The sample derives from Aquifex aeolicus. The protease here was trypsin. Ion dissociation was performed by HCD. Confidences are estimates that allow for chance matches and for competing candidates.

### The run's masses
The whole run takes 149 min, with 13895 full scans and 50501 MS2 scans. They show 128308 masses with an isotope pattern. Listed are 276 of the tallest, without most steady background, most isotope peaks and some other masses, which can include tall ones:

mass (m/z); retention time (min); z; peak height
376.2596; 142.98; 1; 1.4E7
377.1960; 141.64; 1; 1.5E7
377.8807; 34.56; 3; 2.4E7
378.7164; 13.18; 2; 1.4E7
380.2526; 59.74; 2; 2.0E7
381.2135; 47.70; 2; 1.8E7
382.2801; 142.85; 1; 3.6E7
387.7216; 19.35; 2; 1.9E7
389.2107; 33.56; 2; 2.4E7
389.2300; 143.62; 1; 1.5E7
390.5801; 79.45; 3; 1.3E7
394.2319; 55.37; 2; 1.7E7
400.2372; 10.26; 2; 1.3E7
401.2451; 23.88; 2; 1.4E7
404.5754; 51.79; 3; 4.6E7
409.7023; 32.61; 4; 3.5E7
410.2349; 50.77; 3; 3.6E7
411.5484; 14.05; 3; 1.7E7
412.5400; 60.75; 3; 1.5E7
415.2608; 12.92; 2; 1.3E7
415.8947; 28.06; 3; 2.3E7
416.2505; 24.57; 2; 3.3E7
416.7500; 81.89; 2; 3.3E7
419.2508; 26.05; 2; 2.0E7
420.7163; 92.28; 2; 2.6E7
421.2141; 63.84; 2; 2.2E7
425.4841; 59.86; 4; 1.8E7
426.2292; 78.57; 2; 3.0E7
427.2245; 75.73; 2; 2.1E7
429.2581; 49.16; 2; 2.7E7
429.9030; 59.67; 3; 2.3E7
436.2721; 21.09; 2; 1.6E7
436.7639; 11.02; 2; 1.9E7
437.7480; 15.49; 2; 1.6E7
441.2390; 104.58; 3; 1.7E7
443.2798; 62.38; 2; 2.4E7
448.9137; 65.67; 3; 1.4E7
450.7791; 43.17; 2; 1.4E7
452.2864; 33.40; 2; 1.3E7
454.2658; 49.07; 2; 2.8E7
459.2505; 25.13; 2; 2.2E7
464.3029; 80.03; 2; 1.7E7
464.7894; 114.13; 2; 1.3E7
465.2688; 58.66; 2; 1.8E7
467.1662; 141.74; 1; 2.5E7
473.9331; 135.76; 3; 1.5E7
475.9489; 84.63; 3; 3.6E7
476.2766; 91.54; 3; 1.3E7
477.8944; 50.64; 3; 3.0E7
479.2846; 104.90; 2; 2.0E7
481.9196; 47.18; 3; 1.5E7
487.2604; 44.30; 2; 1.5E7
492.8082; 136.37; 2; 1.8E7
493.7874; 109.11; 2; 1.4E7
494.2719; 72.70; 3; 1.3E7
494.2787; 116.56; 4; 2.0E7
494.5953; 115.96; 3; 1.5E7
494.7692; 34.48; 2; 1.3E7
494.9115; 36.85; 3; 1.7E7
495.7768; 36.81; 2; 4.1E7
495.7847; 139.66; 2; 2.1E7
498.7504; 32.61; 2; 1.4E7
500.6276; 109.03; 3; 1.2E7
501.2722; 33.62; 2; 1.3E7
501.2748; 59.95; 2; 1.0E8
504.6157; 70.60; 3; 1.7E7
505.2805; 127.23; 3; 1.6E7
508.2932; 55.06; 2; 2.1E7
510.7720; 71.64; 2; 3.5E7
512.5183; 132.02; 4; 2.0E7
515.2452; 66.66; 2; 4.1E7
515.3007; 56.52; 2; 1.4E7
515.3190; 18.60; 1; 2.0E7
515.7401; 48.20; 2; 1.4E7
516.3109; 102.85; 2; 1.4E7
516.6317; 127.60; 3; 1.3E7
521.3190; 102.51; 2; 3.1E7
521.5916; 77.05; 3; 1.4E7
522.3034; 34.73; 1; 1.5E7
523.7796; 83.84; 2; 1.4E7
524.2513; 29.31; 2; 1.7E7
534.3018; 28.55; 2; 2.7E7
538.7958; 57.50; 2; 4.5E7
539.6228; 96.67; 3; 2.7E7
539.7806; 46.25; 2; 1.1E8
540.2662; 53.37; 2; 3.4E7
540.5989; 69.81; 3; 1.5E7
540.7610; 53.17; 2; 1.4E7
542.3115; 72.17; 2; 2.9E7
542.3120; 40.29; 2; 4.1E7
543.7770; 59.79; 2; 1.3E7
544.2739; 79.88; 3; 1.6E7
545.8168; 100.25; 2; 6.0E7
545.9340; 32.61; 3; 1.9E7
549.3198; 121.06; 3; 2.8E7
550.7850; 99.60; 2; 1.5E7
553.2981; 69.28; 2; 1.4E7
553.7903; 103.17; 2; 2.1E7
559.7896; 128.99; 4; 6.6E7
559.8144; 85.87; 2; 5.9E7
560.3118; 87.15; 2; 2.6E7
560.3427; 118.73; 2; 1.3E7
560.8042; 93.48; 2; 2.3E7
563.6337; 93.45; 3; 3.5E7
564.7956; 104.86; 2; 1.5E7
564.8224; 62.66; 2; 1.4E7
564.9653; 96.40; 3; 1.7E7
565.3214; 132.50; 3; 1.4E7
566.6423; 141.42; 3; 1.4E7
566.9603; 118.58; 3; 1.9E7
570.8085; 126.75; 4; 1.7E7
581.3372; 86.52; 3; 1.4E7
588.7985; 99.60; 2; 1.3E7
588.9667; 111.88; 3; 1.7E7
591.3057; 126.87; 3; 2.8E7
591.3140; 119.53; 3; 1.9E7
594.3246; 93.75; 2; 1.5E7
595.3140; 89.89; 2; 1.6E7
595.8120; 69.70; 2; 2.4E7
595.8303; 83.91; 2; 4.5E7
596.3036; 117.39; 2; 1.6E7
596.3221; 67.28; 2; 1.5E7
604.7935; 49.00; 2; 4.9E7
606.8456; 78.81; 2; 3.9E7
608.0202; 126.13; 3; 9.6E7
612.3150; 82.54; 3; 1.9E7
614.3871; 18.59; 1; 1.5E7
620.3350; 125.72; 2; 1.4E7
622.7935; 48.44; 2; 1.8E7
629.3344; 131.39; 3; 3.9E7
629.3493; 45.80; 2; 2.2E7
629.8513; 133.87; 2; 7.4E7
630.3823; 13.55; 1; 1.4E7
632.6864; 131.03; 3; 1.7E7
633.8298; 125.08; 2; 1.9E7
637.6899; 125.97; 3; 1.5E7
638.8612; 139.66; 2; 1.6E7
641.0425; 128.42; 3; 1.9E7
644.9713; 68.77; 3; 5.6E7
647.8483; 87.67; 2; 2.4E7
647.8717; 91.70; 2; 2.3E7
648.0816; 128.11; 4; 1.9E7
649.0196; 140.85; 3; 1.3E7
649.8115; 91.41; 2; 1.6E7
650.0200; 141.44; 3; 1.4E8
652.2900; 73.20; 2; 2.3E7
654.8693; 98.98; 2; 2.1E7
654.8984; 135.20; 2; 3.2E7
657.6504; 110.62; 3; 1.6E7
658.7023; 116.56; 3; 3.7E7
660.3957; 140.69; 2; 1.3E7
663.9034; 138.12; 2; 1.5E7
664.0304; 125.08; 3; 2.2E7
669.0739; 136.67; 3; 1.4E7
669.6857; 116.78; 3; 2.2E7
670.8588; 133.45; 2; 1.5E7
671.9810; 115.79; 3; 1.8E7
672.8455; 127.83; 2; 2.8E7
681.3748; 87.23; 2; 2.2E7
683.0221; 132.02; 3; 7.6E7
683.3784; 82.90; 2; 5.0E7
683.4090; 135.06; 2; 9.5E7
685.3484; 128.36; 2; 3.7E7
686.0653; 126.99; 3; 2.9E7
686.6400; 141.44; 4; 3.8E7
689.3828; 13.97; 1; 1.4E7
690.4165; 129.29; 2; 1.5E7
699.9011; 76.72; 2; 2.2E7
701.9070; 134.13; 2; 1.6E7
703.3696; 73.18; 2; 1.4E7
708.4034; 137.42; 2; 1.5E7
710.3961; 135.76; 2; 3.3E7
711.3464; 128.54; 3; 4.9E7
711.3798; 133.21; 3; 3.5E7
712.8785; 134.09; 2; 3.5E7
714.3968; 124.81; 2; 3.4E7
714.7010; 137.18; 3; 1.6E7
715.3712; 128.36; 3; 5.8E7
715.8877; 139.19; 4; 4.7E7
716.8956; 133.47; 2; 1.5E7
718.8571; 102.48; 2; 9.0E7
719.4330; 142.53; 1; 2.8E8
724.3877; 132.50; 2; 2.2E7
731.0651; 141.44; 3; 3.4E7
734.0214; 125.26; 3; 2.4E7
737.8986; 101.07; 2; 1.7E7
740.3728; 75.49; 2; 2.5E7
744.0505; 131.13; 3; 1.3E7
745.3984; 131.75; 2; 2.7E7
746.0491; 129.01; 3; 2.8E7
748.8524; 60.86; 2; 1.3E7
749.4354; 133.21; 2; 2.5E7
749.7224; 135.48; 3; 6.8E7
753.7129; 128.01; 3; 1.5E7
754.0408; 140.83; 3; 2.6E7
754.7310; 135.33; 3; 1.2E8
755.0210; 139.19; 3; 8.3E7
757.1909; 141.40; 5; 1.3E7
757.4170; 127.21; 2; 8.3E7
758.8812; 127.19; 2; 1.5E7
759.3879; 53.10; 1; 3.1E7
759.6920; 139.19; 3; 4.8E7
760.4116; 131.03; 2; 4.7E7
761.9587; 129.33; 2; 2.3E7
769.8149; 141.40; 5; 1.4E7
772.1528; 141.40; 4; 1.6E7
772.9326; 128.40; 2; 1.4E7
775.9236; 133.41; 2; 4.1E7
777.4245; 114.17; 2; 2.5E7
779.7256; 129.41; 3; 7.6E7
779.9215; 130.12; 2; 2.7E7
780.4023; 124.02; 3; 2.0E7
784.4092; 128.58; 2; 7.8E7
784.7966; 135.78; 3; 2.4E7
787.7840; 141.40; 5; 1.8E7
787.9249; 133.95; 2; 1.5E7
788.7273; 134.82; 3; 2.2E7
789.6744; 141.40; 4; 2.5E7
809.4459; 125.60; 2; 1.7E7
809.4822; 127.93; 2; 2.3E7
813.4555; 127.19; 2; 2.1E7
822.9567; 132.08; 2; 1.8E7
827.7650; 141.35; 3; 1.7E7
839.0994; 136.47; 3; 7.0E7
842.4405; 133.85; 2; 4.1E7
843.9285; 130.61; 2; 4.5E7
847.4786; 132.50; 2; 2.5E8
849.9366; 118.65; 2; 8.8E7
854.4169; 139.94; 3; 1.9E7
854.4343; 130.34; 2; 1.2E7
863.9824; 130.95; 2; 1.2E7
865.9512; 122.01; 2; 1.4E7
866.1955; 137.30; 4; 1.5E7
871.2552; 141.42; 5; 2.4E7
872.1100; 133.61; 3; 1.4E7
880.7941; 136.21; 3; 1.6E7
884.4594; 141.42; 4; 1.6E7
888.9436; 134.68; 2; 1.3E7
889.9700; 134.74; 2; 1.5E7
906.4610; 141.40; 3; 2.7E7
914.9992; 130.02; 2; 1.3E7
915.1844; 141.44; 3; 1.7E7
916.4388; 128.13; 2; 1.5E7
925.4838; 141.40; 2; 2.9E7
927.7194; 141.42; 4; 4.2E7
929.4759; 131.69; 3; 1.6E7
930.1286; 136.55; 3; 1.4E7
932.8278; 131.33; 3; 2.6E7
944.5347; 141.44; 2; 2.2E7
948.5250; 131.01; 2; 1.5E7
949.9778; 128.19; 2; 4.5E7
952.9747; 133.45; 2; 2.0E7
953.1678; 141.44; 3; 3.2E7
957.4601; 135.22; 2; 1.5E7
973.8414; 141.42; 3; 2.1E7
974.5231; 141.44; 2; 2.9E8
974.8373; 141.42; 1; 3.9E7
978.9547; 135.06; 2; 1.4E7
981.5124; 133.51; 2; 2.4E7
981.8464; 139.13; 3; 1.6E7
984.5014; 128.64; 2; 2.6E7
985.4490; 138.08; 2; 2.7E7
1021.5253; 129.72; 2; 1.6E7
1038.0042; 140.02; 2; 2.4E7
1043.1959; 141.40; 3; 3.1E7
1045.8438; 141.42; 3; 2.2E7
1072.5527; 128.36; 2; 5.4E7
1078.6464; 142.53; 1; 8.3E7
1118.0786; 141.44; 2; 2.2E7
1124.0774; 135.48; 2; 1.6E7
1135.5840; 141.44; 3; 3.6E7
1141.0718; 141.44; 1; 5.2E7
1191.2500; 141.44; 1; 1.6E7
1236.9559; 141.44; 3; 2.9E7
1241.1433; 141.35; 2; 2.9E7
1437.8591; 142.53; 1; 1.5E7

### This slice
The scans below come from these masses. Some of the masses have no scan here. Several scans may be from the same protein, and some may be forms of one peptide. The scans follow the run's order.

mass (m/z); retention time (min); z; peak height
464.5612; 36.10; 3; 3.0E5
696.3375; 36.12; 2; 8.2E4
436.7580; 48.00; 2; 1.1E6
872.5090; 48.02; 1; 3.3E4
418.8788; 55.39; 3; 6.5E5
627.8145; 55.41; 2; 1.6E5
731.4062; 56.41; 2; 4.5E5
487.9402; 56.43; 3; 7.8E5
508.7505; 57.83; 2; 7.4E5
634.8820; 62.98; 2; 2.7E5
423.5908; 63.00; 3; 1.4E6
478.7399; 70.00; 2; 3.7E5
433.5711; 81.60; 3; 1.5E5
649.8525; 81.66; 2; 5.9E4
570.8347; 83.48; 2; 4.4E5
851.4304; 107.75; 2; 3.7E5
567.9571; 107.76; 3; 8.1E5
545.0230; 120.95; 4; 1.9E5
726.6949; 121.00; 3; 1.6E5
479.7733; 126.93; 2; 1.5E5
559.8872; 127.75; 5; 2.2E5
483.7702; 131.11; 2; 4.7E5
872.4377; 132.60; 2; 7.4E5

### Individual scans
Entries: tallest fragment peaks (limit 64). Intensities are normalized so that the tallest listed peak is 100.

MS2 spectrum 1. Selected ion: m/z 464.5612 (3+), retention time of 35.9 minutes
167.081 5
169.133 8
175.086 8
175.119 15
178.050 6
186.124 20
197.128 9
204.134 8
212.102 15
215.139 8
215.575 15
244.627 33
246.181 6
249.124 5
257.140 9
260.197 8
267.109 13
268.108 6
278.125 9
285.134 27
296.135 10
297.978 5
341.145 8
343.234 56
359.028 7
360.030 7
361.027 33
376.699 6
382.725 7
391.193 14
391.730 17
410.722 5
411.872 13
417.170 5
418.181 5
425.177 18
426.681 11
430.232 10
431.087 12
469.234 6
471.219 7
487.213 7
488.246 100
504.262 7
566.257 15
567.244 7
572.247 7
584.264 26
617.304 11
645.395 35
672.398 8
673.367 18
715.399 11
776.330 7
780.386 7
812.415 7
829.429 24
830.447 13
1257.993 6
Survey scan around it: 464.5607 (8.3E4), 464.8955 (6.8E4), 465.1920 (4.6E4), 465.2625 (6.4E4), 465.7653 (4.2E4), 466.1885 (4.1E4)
ID: SAHEFFGKPSER [99%]
From: UDP-N-acetylmuramoyl-L-alanyl-D-glutamate--2,6-diaminopimelate ligase (murE, O67631)
What each peak is: y1 = 175.119 | y4(2+) = 244.627 | b3-H2O = 278.125 | b3 = 296.135 | y3 = 391.193 | y7(2+) = 410.722 | y10(3+) = 411.872 | b4 = 425.177 | y4-NH3 = 471.219 | y4 = 488.246 | b5 = 572.247 | y10(2+) = 617.304 | y6 = 673.367 | b7 = 776.330

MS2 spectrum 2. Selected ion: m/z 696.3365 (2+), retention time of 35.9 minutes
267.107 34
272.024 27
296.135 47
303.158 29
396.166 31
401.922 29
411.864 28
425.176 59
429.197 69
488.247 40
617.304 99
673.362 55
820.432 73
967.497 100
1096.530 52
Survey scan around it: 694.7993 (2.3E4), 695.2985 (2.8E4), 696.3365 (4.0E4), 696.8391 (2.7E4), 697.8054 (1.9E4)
The same neutral mass as scan 1, at another charge and at about the same time. The peaks in common include scan 1's b3, b4, y4, y6 and y10(2+).
ID: SAHEFFGKPSER [99%]
From: UDP-N-acetylmuramoyl-L-alanyl-D-glutamate--2,6-diaminopimelate ligase (murE, O67631)
What each peak is: int. HE = 267.107 | b3 = 296.135 | b4 = 425.176 | y4 = 488.247 | y10(2+) = 617.304 | y6 = 673.362 | y7 = 820.432 | y8 = 967.497

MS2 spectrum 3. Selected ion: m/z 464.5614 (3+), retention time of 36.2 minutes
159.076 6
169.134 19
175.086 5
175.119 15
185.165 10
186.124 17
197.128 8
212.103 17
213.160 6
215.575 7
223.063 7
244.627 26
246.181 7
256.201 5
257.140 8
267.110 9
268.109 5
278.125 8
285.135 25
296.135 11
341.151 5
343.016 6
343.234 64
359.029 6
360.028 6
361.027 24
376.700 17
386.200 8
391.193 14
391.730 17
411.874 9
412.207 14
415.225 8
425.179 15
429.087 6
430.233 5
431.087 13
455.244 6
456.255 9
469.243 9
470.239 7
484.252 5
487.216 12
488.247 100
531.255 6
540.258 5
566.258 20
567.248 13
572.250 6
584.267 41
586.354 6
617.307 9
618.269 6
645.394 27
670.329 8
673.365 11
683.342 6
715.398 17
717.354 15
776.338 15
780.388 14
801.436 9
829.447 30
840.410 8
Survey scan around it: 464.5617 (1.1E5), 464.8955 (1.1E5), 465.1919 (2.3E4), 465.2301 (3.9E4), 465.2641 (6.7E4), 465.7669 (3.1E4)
The same precursor as scan 1 and at about the same time. Shared peaks include scan 1's b7, y1, y3, y4, y4(2+), y6, y10(2+) and y10(3+).
ID: SAHEFFGKPSER [99%]
From: UDP-N-acetylmuramoyl-L-alanyl-D-glutamate--2,6-diaminopimelate ligase (murE, O67631)
What each peak is: b2 = 159.076 | y1 = 175.119 | y4(2+) = 244.627 | b3-H2O = 278.125 | b3 = 296.135 | y3 = 391.193 | y10(3+) = 411.874 | y10(3+) M+1 = 412.207 | b4 = 425.179 | y4-H2O = 470.239 | y8(2+) = 484.252 | y4 = 488.247 | y9-NH3(2+) = 540.258 | b5 = 572.250 | y10(2+) = 617.307 | y6 = 673.365 | b7 = 776.338

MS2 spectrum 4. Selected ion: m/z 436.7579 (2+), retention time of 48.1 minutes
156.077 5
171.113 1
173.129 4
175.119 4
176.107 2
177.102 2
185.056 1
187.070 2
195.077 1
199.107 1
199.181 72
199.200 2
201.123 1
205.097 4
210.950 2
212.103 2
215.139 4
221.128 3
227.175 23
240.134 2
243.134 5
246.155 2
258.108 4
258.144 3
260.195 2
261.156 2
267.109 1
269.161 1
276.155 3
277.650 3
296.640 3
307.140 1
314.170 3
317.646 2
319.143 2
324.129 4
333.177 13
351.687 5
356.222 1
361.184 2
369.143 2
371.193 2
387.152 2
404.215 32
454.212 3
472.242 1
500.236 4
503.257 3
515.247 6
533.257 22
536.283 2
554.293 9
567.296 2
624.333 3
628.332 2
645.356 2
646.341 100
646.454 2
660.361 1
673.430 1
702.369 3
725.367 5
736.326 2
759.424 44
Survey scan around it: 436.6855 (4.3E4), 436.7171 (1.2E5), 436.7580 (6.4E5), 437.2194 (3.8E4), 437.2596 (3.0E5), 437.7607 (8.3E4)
ID: ILLEAGEK [99%]
From: UDP-N-acetylmuramoyl-L-alanyl-D-glutamate--2,6-diaminopimelate ligase (murE, O67631)
What each peak is: int. GE = 187.070 | a2 = 199.181 | int. LE-CO = 215.139 | b2 = 227.175 | int. LE = 243.134 | int. EAG = 258.108 | y2-H2O = 258.144 | y2 = 276.155 | int. LEA = 314.170 | y3 = 333.177 | int. LEAG = 371.193 | int. EAGE = 387.152 | y4 = 404.215 | y5-H2O = 515.247 | y5 = 533.257 | y6-H2O = 628.332 | y6 = 646.341 | y7 = 759.424

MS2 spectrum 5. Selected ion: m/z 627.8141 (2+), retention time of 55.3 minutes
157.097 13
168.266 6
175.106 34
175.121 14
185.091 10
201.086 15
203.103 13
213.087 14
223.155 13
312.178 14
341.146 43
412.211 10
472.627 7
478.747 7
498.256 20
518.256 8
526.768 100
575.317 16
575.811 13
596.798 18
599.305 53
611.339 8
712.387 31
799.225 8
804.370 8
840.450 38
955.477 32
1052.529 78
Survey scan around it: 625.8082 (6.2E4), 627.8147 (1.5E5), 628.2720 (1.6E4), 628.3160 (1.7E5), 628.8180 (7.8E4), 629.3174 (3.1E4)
ID: TTPDQITWHR [99%]
From: UDP-N-acetylmuramoyl-L-alanyl-D-glutamate--2,6-diaminopimelate ligase (murE, O67631)
What each peak is: a2 = 175.106 | y1 = 175.121 | b2-H2O = 185.091 | b2 = 203.103 | int. PD = 213.087 | y2 = 312.178 | int. PDQ = 341.146 | y6-NH3(2+) = 412.211 | y3 = 498.256 | y8-NH3(2+) = 518.256 | y8(2+) = 526.768 | y4 = 599.305 | y5 = 712.387 | y6 = 840.450 | y7 = 955.477 | y8 = 1052.529

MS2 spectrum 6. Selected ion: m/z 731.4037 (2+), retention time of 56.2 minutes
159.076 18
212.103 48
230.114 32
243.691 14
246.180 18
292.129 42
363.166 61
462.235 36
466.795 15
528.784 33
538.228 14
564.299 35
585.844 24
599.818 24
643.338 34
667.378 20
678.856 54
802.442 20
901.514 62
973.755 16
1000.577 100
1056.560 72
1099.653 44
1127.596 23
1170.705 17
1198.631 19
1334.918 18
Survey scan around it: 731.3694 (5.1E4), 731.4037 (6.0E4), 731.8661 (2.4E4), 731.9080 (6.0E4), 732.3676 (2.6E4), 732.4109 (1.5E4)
ID: GAYAVVVERPVSSK [90%]
From: UDP-N-acetylmuramoyl-L-alanyl-D-glutamate--2,6-diaminopimelate ligase (murE, O67631)
What each peak is: b3 = 292.129 | b4 = 363.166 | b5 = 462.235 | y11(2+) = 585.844 | y12(2+) = 667.378 | y7 = 802.442 | y8 = 901.514 | y9 = 1000.577 | y10 = 1099.653

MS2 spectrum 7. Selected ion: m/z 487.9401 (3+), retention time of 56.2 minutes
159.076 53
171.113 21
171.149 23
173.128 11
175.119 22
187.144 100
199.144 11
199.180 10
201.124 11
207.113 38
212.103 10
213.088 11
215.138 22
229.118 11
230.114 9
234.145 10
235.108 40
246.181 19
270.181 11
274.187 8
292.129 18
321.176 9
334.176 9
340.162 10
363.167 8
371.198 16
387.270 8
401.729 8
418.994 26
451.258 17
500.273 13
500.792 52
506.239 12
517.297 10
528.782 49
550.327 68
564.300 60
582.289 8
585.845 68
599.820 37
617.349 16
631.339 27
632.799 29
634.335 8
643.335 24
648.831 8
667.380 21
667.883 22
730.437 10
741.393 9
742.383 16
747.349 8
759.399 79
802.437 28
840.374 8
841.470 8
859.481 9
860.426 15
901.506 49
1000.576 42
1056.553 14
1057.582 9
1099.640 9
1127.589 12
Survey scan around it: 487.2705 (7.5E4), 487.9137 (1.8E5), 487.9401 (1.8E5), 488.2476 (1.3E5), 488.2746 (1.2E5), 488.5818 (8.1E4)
The same neutral mass as scan 6, in a different charge state and at about the same time. Recurring here: that scan's b3, b4, y7, y8, y9, y10, y11(2+) and y12(2+).
ID: GAYAVVVERPVSSK [99%]
From: UDP-N-acetylmuramoyl-L-alanyl-D-glutamate--2,6-diaminopimelate ligase (murE, O67631)
What each peak is: y2 = 234.145 | int. AVV = 270.181 | b3 = 292.129 | y3 = 321.176 | int. YAV = 334.176 | b4 = 363.167 | y7(2+) = 401.729 | y8(2+) = 451.258 | y5-NH3 = 500.273 | y9(2+) = 500.792 | y5 = 517.297 | y10(2+) = 550.327 | y11(2+) = 585.845 | y12(2+) = 667.380 | y12(2+) M+1 = 667.883 | y7 = 802.437 | y8 = 901.506 | y9 = 1000.576 | y10 = 1099.640

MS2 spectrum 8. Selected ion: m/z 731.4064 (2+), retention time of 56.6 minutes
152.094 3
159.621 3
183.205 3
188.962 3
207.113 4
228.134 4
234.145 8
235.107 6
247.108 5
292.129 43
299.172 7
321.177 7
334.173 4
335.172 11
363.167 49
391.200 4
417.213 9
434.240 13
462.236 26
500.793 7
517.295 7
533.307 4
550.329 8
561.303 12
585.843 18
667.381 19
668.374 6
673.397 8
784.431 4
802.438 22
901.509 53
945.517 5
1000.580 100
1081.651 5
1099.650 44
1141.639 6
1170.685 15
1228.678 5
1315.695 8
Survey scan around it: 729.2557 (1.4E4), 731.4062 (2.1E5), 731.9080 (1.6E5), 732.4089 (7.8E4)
Same neutral mass as scan 7, in a different charge state and at about the same time. The peaks in common include scan 7's y7, y8, y9, y9(2+), y10, y10(2+), y11(2+) and y12(2+).
ID: GAYAVVVERPVSSK [99%]
From: UDP-N-acetylmuramoyl-L-alanyl-D-glutamate--2,6-diaminopimelate ligase (murE, O67631)
What each peak is: int. AY-CO = 207.113 | y2 = 234.145 | int. AY = 235.107 | b3 = 292.129 | y3 = 321.177 | a4 = 335.172 | b4 = 363.167 | a5 = 434.240 | b5 = 462.236 | y9(2+) = 500.793 | y5 = 517.295 | a6 = 533.307 | y10(2+) = 550.329 | b6 = 561.303 | y11(2+) = 585.843 | y12(2+) = 667.381 | y6 = 673.397 | y7-H2O = 784.431 | y7 = 802.438 | y8 = 901.509 | b9 = 945.517 | y9 = 1000.580 | y10-H2O = 1081.651 | y10 = 1099.650 | b11 = 1141.639 | y11 = 1170.685 | b12 = 1228.678 | b13 = 1315.695

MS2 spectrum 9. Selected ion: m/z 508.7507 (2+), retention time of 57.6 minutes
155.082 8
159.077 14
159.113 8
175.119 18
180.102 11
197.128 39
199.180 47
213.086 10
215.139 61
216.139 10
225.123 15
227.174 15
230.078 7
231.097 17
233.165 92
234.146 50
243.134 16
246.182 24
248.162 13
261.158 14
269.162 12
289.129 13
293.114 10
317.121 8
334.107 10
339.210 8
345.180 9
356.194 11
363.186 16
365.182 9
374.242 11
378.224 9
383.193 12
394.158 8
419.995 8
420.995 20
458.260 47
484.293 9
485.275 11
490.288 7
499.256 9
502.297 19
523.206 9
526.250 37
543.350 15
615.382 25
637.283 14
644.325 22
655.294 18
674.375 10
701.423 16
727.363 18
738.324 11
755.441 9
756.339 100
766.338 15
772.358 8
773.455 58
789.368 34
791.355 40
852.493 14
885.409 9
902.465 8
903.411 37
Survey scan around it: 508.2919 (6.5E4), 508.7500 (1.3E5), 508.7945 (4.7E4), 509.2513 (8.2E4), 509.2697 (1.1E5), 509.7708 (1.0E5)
ID: LFTEYESK [99%]
From: UDP-N-acetylmuramoyl-L-alanyl-D-glutamate--2,6-diaminopimelate ligase (murE, O67631)
What each peak is: a2 = 233.165 | y2 = 234.146 | b2 = 261.158 | y3-H2O = 345.180 | y3 = 363.186 | int. TEY = 394.158 | int. TEYE = 523.206 | y4 = 526.250 | y5-H2O = 637.283 | y5 = 655.294 | y6-H2O = 738.324 | y6 = 756.339 | y7-H2O = 885.409 | y7 = 903.411
Probable co-eluting peptide: ILM[Oxidation]ADPDVK, 2+, precursor 509.27. Ions: b2 = 227.174 | y2 = 246.182 | y4 = 458.260 | y6 = 644.325 | b7 = 772.358 | y7 = 791.355

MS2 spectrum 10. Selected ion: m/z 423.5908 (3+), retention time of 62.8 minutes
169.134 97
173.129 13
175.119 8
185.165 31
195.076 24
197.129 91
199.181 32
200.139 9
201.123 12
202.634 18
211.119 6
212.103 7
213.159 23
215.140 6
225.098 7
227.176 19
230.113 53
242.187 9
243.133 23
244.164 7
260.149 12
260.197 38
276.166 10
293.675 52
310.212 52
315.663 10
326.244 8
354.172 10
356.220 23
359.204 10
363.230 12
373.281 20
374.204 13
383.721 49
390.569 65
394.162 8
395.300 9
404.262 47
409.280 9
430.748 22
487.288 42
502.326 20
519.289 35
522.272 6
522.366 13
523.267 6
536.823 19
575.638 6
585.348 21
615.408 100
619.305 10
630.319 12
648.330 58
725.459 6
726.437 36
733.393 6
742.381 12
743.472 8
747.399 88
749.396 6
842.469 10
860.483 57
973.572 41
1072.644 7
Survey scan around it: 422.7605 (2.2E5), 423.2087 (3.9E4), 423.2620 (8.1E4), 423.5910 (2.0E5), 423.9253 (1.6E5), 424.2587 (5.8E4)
ID: VPVIIVEDTRK [99%]
From: UDP-N-acetylmuramoyl-L-alanyl-D-glutamate--2,6-diaminopimelate ligase (murE, O67631)
What each peak is: a2 = 169.134 | int. VI-CO = 185.165 | b2 = 197.129 | int. II-CO = 199.181 | y3(2+) = 202.634 | int. VI = 213.159 | int. II = 227.176 | y4(2+) = 260.149 | int. PVI = 310.212 | y5-H2O(2+) = 315.663 | int. VII = 326.244 | y6(2+) = 374.204 | y10(3+) = 390.569 | y3 = 404.262 | b4 = 409.280 | y7(2+) = 430.748 | y8(2+) = 487.288 | y4 = 519.289 | b5 = 522.366 | y9(2+) = 536.823 | y10(2+) = 585.348 | y5-H2O = 630.319 | y5 = 648.330 | y6 = 747.399 | y7-H2O = 842.469 | y7 = 860.483 | y8 = 973.572 | y9 = 1072.644
Probable co-eluting peptide: TQLEILK, 2+, precursor 422.76. Ions: b2 = 230.113 | y2 = 260.197 | y3 = 373.281 | y4 = 502.326 | y5 = 615.408 | y6 = 743.472

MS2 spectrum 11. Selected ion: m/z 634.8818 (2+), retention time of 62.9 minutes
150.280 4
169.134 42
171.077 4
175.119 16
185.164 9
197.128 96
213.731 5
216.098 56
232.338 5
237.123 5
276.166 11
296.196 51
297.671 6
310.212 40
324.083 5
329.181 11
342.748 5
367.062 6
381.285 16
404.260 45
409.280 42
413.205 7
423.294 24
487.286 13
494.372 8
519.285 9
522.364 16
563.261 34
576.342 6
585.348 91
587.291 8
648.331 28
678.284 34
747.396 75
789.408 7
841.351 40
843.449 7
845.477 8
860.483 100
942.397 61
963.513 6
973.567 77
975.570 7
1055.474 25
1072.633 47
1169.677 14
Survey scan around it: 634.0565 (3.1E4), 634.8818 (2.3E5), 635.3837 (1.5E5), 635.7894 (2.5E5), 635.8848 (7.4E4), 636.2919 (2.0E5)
Same neutral mass as scan 10, at another charge and at about the same time. Shared peaks include that scan's y4, y5, y6, y7, y8, y8(2+), y9 and y10(2+).
ID: VPVIIVEDTRK [99%]
From: UDP-N-acetylmuramoyl-L-alanyl-D-glutamate--2,6-diaminopimelate ligase (murE, O67631)
What each peak is: a2 = 169.134 | b2 = 197.128 | b3 = 296.196 | int. PVI = 310.212 | a4 = 381.285 | y3 = 404.260 | b4 = 409.280 | int. PVII = 423.294 | y8(2+) = 487.286 | a5 = 494.372 | y4 = 519.285 | b5 = 522.364 | y10-H2O(2+) = 576.342 | y10(2+) = 585.348 | y5 = 648.331 | y6 = 747.396 | y7-NH3 = 843.449 | y7 = 860.483 | y8 = 973.567 | y9 = 1072.633 | y10 = 1169.677

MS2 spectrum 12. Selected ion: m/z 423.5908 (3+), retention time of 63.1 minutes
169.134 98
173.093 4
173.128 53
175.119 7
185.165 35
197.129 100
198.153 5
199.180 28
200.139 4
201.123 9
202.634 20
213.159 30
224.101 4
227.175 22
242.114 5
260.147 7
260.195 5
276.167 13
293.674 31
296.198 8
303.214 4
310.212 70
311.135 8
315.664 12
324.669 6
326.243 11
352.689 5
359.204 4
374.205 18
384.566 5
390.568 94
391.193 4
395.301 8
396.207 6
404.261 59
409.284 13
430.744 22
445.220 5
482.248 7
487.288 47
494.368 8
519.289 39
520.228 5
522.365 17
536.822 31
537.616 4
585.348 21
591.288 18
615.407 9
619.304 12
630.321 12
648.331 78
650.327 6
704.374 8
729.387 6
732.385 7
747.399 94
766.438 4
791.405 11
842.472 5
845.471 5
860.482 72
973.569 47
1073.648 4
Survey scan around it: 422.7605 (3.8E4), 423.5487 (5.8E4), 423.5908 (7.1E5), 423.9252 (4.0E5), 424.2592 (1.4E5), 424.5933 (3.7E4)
Same precursor as scan 10 and at about the same time. The peaks in common include scan 10's y6(2+), y7, y7(2+), y8, y8(2+), y9(2+), y10(2+) and y10(3+).
ID: VPVIIVEDTRK [99%]
From: UDP-N-acetylmuramoyl-L-alanyl-D-glutamate--2,6-diaminopimelate ligase (murE, O67631)
What each peak is: a2 = 169.134 | int. VI-CO = 185.165 | b2 = 197.129 | int. II-CO = 199.180 | y3(2+) = 202.634 | int. VI = 213.159 | int. II = 227.175 | y4(2+) = 260.147 | b3 = 296.198 | y2 = 303.214 | int. PVI = 310.212 | y5-H2O(2+) = 315.664 | y5(2+) = 324.669 | int. VII = 326.243 | y6(2+) = 374.205 | y10(3+) = 390.568 | y3 = 404.261 | b4 = 409.284 | y7(2+) = 430.744 | y8(2+) = 487.288 | a5 = 494.368 | y4 = 519.289 | b5 = 522.365 | y9(2+) = 536.822 | y10(2+) = 585.348 | y5-H2O = 630.321 | y5 = 648.331 | y6-H2O = 729.387 | y6 = 747.399 | y7-H2O = 842.472 | y7 = 860.482 | y8 = 973.569

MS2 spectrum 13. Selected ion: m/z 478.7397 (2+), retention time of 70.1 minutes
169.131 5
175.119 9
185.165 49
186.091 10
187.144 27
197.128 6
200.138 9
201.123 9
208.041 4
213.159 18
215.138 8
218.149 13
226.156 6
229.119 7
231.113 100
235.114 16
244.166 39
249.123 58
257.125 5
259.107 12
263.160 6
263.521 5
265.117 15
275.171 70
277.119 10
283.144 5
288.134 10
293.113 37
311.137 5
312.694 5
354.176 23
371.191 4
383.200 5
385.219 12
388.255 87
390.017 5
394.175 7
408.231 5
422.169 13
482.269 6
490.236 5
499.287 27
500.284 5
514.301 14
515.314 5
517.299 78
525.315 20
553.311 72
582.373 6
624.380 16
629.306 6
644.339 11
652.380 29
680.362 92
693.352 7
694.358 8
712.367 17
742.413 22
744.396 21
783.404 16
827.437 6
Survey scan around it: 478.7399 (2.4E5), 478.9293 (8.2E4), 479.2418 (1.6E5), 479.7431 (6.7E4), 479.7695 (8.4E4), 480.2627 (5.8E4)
ID: EFYELGAK [99%]
From: UDP-N-acetylmuramoyl-L-alanyl-D-glutamate--2,6-diaminopimelate ligase (murE, O67631)
What each peak is: y2-H2O = 200.138 | y2-NH3 = 201.123 | y2 = 218.149 | a2 = 249.123 | b2-H2O = 259.107 | y3 = 275.171 | b2 = 277.119 | int. ELGA = 371.191 | y4 = 388.255 | b3-H2O = 422.169 | y5-H2O = 499.287 | y5 = 517.299 | y6 = 680.362 | y7 = 827.437
Probable co-eluting peptide: VREPAVAGTFYPK, 3+, precursor 478.93. Ions: y2 = 244.166 | b3 = 385.219 | b4 = 482.269 | b5 = 553.311 | b6 = 652.380 | y6 = 712.367 | y7 = 783.404

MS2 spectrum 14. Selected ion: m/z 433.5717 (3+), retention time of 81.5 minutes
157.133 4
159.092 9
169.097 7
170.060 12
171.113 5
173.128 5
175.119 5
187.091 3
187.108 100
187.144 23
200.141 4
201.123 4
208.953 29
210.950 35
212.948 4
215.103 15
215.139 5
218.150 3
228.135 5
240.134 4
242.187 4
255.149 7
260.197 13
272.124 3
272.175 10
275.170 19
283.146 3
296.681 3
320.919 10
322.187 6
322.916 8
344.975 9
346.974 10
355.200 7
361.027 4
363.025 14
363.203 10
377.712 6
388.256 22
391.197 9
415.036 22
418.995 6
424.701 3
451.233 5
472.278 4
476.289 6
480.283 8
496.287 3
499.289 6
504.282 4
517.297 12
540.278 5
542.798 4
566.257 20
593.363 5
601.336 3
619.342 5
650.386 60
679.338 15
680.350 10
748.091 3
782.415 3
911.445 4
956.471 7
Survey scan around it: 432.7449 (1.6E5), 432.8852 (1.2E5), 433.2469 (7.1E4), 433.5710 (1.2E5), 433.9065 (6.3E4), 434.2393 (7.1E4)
Compared with scan 13, the neutral mass is about 342.23 Da heavier. Recurring here: that scan's y2, y3, y4, y5 and y6. Shifted by that mass: that scan's b2 to 619.342 (b5 here).
ID: TLKEFYELGAK [99%]
From: UDP-N-acetylmuramoyl-L-alanyl-D-glutamate--2,6-diaminopimelate ligase (murE, O67631)
What each peak is: a2 = 187.144 | y2-H2O = 200.141 | y2-NH3 = 201.123 | b2 = 215.139 | y2 = 218.150 | y3 = 275.170 | y4 = 388.256 | b4 = 472.278 | y5-H2O = 499.289 | y5 = 517.297 | y9(2+) = 542.798 | b5-H2O = 601.336 | b5 = 619.342 | y6 = 680.350 | b6 = 782.415 | b7 = 911.445 | y8 = 956.471

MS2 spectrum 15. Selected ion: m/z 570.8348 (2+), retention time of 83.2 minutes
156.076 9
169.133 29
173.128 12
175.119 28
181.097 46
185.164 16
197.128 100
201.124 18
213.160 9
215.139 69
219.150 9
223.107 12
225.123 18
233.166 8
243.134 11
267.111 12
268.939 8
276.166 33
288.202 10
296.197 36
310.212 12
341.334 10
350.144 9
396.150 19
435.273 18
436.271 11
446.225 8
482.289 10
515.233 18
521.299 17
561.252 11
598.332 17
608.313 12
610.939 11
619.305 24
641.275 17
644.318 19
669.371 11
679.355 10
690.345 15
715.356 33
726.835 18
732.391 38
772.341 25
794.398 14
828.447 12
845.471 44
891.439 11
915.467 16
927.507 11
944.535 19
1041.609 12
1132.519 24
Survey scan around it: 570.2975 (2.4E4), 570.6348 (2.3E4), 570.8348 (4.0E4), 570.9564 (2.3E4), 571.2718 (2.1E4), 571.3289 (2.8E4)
Compared with scan 11, the neutral mass is about 128.09 Da lighter. Shared peaks include that scan's b2 and b3. Shifted by that mass: scan 11's y3 to 276.166 (y2 here), y6 to 619.305 (y5 here), y7 to 732.391 (y6 here), y8 to 845.471 (y7 here), y9 to 944.535 (y8 here).
ID: VPVIIVEDTR [99%]
From: UDP-N-acetylmuramoyl-L-alanyl-D-glutamate--2,6-diaminopimelate ligase (murE, O67631)
What each peak is: a2 = 169.133 | y1 = 175.119 | int. VI-CO = 185.164 | b2 = 197.128 | int. VI = 213.160 | y2 = 276.166 | b3 = 296.197 | int. PVI = 310.212 | y9(2+) = 521.299 | y5 = 619.305 | y6-NH3 = 715.356 | y6 = 732.391 | y7-NH3 = 828.447 | y7 = 845.471 | y8-NH3 = 927.507 | y8 = 944.535

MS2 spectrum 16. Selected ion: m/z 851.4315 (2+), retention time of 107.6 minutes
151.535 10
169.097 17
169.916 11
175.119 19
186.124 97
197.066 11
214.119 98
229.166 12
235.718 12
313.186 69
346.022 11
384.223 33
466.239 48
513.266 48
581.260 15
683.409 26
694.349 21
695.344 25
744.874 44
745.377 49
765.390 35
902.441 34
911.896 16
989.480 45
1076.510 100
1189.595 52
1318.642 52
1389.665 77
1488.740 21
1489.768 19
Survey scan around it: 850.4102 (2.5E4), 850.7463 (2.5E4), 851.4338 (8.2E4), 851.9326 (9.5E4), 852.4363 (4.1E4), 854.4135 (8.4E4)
ID: NVVAEISSHALDQYR [99%]
From: UDP-N-acetylmuramoyl-L-alanyl-D-glutamate--2,6-diaminopimelate ligase (murE, O67631)
What each peak is: y1 = 175.119 | a2 = 186.124 | b2 = 214.119 | b3 = 313.186 | b4 = 384.223 | y3 = 466.239 | b5 = 513.266 | y4 = 581.260 | y5 = 694.349 | y12(2+) = 695.344 | y13(2+) = 744.874 | y13(2+) M+1 = 745.377 | y6 = 765.390 | y7 = 902.441 | y8 = 989.480 | y9 = 1076.510 | y10 = 1189.595 | y11 = 1318.642 | y12 = 1389.665 | y13 = 1488.740

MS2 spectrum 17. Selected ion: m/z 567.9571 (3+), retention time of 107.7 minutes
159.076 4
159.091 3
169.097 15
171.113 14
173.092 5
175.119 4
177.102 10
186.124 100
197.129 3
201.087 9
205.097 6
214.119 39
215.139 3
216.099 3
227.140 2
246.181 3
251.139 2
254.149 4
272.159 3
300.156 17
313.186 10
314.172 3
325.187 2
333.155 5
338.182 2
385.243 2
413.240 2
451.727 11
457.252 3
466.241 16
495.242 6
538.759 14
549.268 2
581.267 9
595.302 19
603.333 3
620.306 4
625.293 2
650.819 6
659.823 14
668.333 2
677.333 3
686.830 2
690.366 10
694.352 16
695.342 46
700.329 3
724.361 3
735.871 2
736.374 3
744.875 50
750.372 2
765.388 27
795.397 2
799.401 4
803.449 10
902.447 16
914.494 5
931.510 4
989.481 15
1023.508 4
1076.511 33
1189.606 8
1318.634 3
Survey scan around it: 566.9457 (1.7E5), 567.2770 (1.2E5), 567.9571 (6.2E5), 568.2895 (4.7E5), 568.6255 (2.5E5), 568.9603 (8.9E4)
Same neutral mass as scan 16, in a different charge state and at about the same time. Recurring here: that scan's y6, y7, y8, y9, y10, y11, y12(2+) and y13(2+).
ID: NVVAEISSHALDQYR [99%]
From: UDP-N-acetylmuramoyl-L-alanyl-D-glutamate--2,6-diaminopimelate ligase (murE, O67631)
What each peak is: int. VA = 171.113 | int. AE-CO = 173.092 | y1 = 175.119 | a2 = 186.124 | int. AE = 201.087 | b2 = 214.119 | int. VAE = 300.156 | b3 = 313.186 | int. AEI = 314.172 | y2 = 338.182 | int. VAEI = 413.240 | y7(2+) = 451.727 | y3 = 466.241 | y8(2+) = 495.242 | y9(2+) = 538.759 | y4 = 581.267 | y10(2+) = 595.302 | y11-H2O(2+) = 650.819 | y11(2+) = 659.823 | y12-NH3(2+) = 686.830 | y5 = 694.352 | y12(2+) = 695.342 | y13-H2O(2+) = 735.871 | y13-H2O(2+) M+1 = 736.374 | y13(2+) = 744.875 | y6 = 765.388 | y7 = 902.447 | y8 = 989.481 | y9 = 1076.511 | y10 = 1189.606 | y11 = 1318.634
Probable co-eluting peptide: GFQLSLEDVK, 2+, precursor 568.30. Ions: b2 = 205.097 | y2 = 246.181 | b3 = 333.155 | y5 = 603.333 | y6 = 690.366 | y7 = 803.449 | y8 = 931.510

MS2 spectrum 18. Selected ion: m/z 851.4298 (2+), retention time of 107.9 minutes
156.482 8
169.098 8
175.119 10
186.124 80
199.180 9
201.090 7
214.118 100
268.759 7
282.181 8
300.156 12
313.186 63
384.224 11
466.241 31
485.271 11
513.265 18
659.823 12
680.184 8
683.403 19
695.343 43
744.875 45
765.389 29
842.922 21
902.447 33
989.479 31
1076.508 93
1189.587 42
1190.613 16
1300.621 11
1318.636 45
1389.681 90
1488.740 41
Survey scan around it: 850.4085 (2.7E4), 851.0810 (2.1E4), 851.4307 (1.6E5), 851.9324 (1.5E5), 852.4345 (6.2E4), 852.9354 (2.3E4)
The same precursor as scan 16 and at about the same time. The peaks in common include scan 16's y8, y9, y10, y11, y12, y12(2+), y13 and y13(2+).
ID: NVVAEISSHALDQYR [99%]
From: UDP-N-acetylmuramoyl-L-alanyl-D-glutamate--2,6-diaminopimelate ligase (murE, O67631)
What each peak is: y1 = 175.119 | a2 = 186.124 | b2 = 214.118 | int. VAE = 300.156 | b3 = 313.186 | b4 = 384.224 | y3 = 466.241 | a5 = 485.271 | b5 = 513.265 | y11(2+) = 659.823 | y12(2+) = 695.343 | y13(2+) = 744.875 | y6 = 765.389 | precursor-NH3(2+) = 842.922 | y7 = 902.447 | y8 = 989.479 | y9 = 1076.508 | y10 = 1189.587 | y11-H2O = 1300.621 | y11 = 1318.636 | y12 = 1389.681 | y13 = 1488.740

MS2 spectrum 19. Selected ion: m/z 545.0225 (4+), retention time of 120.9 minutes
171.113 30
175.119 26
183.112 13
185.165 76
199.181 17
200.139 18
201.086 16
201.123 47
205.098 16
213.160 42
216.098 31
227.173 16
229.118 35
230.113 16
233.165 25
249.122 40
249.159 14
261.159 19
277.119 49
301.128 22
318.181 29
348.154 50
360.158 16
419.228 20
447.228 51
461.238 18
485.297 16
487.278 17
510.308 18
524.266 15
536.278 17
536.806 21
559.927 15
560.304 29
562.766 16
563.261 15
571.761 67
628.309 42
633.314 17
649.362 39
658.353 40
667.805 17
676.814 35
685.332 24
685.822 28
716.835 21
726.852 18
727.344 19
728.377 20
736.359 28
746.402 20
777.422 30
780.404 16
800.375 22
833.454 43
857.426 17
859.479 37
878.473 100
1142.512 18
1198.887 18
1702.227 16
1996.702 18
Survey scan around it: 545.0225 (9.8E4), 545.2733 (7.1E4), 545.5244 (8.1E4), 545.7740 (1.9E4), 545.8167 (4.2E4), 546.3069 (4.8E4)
ID: FEAVLFTNLSQDHLDYHK [90%]
From: UDP-N-acetylmuramoyl-L-alanyl-D-glutamate--2,6-diaminopimelate ligase (murE, O67631)
What each peak is: a2 = 249.122 | b2 = 277.119 | b3 = 348.154 | a4 = 419.228 | b4 = 447.228 | b5 = 560.304 | y9-H2O(2+) = 562.766 | y9-NH3(2+) = 563.261 | y9(2+) = 571.761 | y10(2+) = 628.309 | y11-NH3(2+) = 676.814 | y11(2+) = 685.332 | y12-H2O(2+) = 726.852 | y12-NH3(2+) = 727.344 | y13-H2O(2+) = 800.375 | b15-NH3(2+) = 857.426 | y9 = 1142.512

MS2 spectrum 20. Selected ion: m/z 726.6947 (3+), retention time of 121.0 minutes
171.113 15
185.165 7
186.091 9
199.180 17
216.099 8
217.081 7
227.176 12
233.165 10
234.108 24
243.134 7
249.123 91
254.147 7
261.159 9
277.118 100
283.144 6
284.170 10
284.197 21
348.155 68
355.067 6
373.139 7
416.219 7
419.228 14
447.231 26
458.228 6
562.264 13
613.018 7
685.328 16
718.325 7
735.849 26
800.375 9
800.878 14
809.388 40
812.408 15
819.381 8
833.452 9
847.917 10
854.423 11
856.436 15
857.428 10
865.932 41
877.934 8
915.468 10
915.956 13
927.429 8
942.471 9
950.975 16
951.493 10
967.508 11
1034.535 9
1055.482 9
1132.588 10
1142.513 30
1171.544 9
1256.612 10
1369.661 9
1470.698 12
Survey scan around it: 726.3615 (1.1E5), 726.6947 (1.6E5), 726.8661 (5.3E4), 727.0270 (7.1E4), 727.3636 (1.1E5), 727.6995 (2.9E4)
ID: FEAVLFTNLSQDHLDYHK isolated at M+1 [99%]
From: UDP-N-acetylmuramoyl-L-alanyl-D-glutamate--2,6-diaminopimelate ligase (murE, O67631)
What each peak is: int. AV = 171.113 | int. TN = 216.099 | int. LF-CO = 233.165 | a2 = 249.123 | int. LF = 261.159 | b2 = 277.118 | y2 = 284.170 | int. AVL = 284.197 | b3 = 348.155 | a4 = 419.228 | b4 = 447.231 | y4 = 562.264 | y11(2+) = 685.328 | y12(2+) = 735.849 | y13-H2O(2+) = 800.375 | y13-NH3(2+) = 800.878 | y13(2+) = 809.388 | y6 = 812.408 | y14-NH3(2+) = 857.428 | b15(2+) = 865.932 | y15(2+) = 915.468 | y7 = 927.429 | y16-NH3(2+) = 942.471 | y16(2+) = 950.975 | y8 = 1055.482 | y9 = 1142.513 | y11 = 1369.661 | y12 = 1470.698

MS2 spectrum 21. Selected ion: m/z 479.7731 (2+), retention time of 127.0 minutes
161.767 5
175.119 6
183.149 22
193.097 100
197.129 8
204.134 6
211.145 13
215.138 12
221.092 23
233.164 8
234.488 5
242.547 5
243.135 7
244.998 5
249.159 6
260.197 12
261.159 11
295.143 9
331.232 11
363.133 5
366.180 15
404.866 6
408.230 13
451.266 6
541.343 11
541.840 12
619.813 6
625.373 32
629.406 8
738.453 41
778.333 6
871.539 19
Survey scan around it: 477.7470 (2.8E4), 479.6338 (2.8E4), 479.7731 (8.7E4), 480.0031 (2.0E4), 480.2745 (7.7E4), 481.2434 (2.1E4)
ID: GYLFFAIK [99%]
From: UDP-N-acetylmuramoyl-L-alanyl-D-glutamate--2,6-diaminopimelate ligase (murE, O67631)
What each peak is: a2 = 193.097 | b2 = 221.092 | int. LF-CO = 233.164 | y2 = 260.197 | int. LF = 261.159 | int. FF = 295.143 | y3 = 331.232 | int. FFA = 366.180 | int. LFF = 408.230 | y7(2+) = 451.266 | y5 = 625.373 | y6 = 738.453

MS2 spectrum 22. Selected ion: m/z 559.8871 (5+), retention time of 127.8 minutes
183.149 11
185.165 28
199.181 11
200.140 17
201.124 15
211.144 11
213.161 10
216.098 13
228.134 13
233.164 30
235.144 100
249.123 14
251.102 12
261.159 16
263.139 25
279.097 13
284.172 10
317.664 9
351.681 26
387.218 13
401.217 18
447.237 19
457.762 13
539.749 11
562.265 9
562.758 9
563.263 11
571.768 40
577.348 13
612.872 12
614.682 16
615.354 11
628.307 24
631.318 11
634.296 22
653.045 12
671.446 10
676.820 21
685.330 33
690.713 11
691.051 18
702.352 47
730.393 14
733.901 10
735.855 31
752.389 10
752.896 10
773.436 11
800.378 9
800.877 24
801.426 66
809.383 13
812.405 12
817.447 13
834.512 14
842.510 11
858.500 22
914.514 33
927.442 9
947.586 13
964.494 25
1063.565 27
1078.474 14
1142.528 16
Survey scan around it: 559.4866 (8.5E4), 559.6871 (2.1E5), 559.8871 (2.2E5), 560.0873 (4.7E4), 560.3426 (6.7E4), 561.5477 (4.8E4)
ID: VYPTRFEAVLFTNLSQDHLDYHK isolated at M+2 [99%]
From: UDP-N-acetylmuramoyl-L-alanyl-D-glutamate--2,6-diaminopimelate ligase (murE, O67631)
What each peak is: int. VL-CO = 185.165 | int. NL-CO = 200.140 | int. LS = 201.124 | int. VL = 213.161 | int. TN = 216.098 | int. NL = 228.134 | int. LF-CO = 233.164 | a2 = 235.144 | int. FT = 249.123 | int. DY-CO = 251.102 | int. LF = 261.159 | b2 = 263.139 | int. DY = 279.097 | y2 = 284.172 | y3 = 447.237 | y4 = 562.265 | y9-H2O(2+) = 562.758 | y9-NH3(2+) = 563.263 | y9(2+) = 571.768 | y10(2+) = 628.307 | int. PTRFE = 631.318 | y11-NH3(2+) = 676.820 | y11(2+) = 685.330 | y12(2+) = 735.855 | y13-H2O(2+) = 800.378 | y13-NH3(2+) = 800.877 | y13(2+) = 809.383 | y6 = 812.405 | b14-H2O(2+) = 817.447 | y7 = 927.442 | b8 = 964.494 | b9 = 1063.565 | y9 = 1142.528

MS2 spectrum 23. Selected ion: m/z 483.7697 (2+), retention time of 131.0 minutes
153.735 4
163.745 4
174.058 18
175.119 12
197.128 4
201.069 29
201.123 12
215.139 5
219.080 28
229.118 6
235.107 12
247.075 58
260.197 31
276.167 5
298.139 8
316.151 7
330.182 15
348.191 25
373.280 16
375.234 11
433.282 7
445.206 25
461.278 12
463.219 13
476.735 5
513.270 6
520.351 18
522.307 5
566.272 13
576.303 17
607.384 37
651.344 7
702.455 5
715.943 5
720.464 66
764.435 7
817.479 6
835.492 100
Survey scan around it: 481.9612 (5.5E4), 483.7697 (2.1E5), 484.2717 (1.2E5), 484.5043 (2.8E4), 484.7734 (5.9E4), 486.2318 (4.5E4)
ID: MDLSFILK [99%]
From: UDP-N-acetylmuramoyl-L-alanyl-D-glutamate--2,6-diaminopimelate ligase (murE, O67631)
What each peak is: int. LS = 201.123 | a2 = 219.080 | int. DL = 229.118 | int. SF = 235.107 | b2 = 247.075 | y2 = 260.197 | int. DLS-H2O = 298.139 | int. DLS = 316.151 | int. LSF-H2O = 330.182 | int. LSF = 348.191 | y3 = 373.280 | int. LSFI = 461.278 | int. DLSF = 463.219 | y4 = 520.351 | y5 = 607.384 | y6-H2O = 702.455 | y6 = 720.464 | y7-H2O = 817.479 | y7 = 835.492

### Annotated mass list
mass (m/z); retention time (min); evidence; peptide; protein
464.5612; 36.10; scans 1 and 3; SAHEFFGKPSER; murE
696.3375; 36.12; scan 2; SAHEFFGKPSER; murE
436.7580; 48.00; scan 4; ILLEAGEK; murE
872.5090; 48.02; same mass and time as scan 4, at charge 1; ILLEAGEK; murE
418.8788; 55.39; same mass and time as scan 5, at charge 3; TTPDQITWHR; murE
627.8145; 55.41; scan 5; TTPDQITWHR; murE
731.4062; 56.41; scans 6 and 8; GAYAVVVERPVSSK; murE
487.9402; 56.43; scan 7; GAYAVVVERPVSSK; murE
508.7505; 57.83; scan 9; LFTEYESK; murE
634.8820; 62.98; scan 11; VPVIIVEDTRK; murE
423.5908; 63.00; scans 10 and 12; VPVIIVEDTRK; murE
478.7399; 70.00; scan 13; EFYELGAK; murE
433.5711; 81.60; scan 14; TLKEFYELGAK; murE
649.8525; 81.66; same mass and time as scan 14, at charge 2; TLKEFYELGAK; murE
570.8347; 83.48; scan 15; VPVIIVEDTR; murE
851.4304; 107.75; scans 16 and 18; NVVAEISSHALDQYR; murE
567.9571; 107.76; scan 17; NVVAEISSHALDQYR; murE
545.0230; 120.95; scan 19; FEAVLFTNLSQDHLDYHK; murE
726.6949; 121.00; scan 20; FEAVLFTNLSQDHLDYHK isolated at M+1; murE
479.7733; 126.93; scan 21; GYLFFAIK; murE
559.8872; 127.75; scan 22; VYPTRFEAVLFTNLSQDHLDYHK isolated at M+2; murE
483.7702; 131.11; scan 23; MDLSFILK; murE
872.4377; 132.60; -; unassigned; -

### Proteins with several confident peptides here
- Scans 1, 2, 3, 4, 5, 6, 7, 8, 9, 10, 11, 12, 13, 14, 15, 16, 17, 18, 19, 20, 21, 22 and 23: 14 peptides of UDP-N-acetylmuramoyl-L-alanyl-D-glutamate--2,6-diaminopimelate ligase (murE, O67631). These scans cover residues 14-21, 36-43, 60-84, 89-100, 122-129, 150-208 and 220-227 of its 482 residues.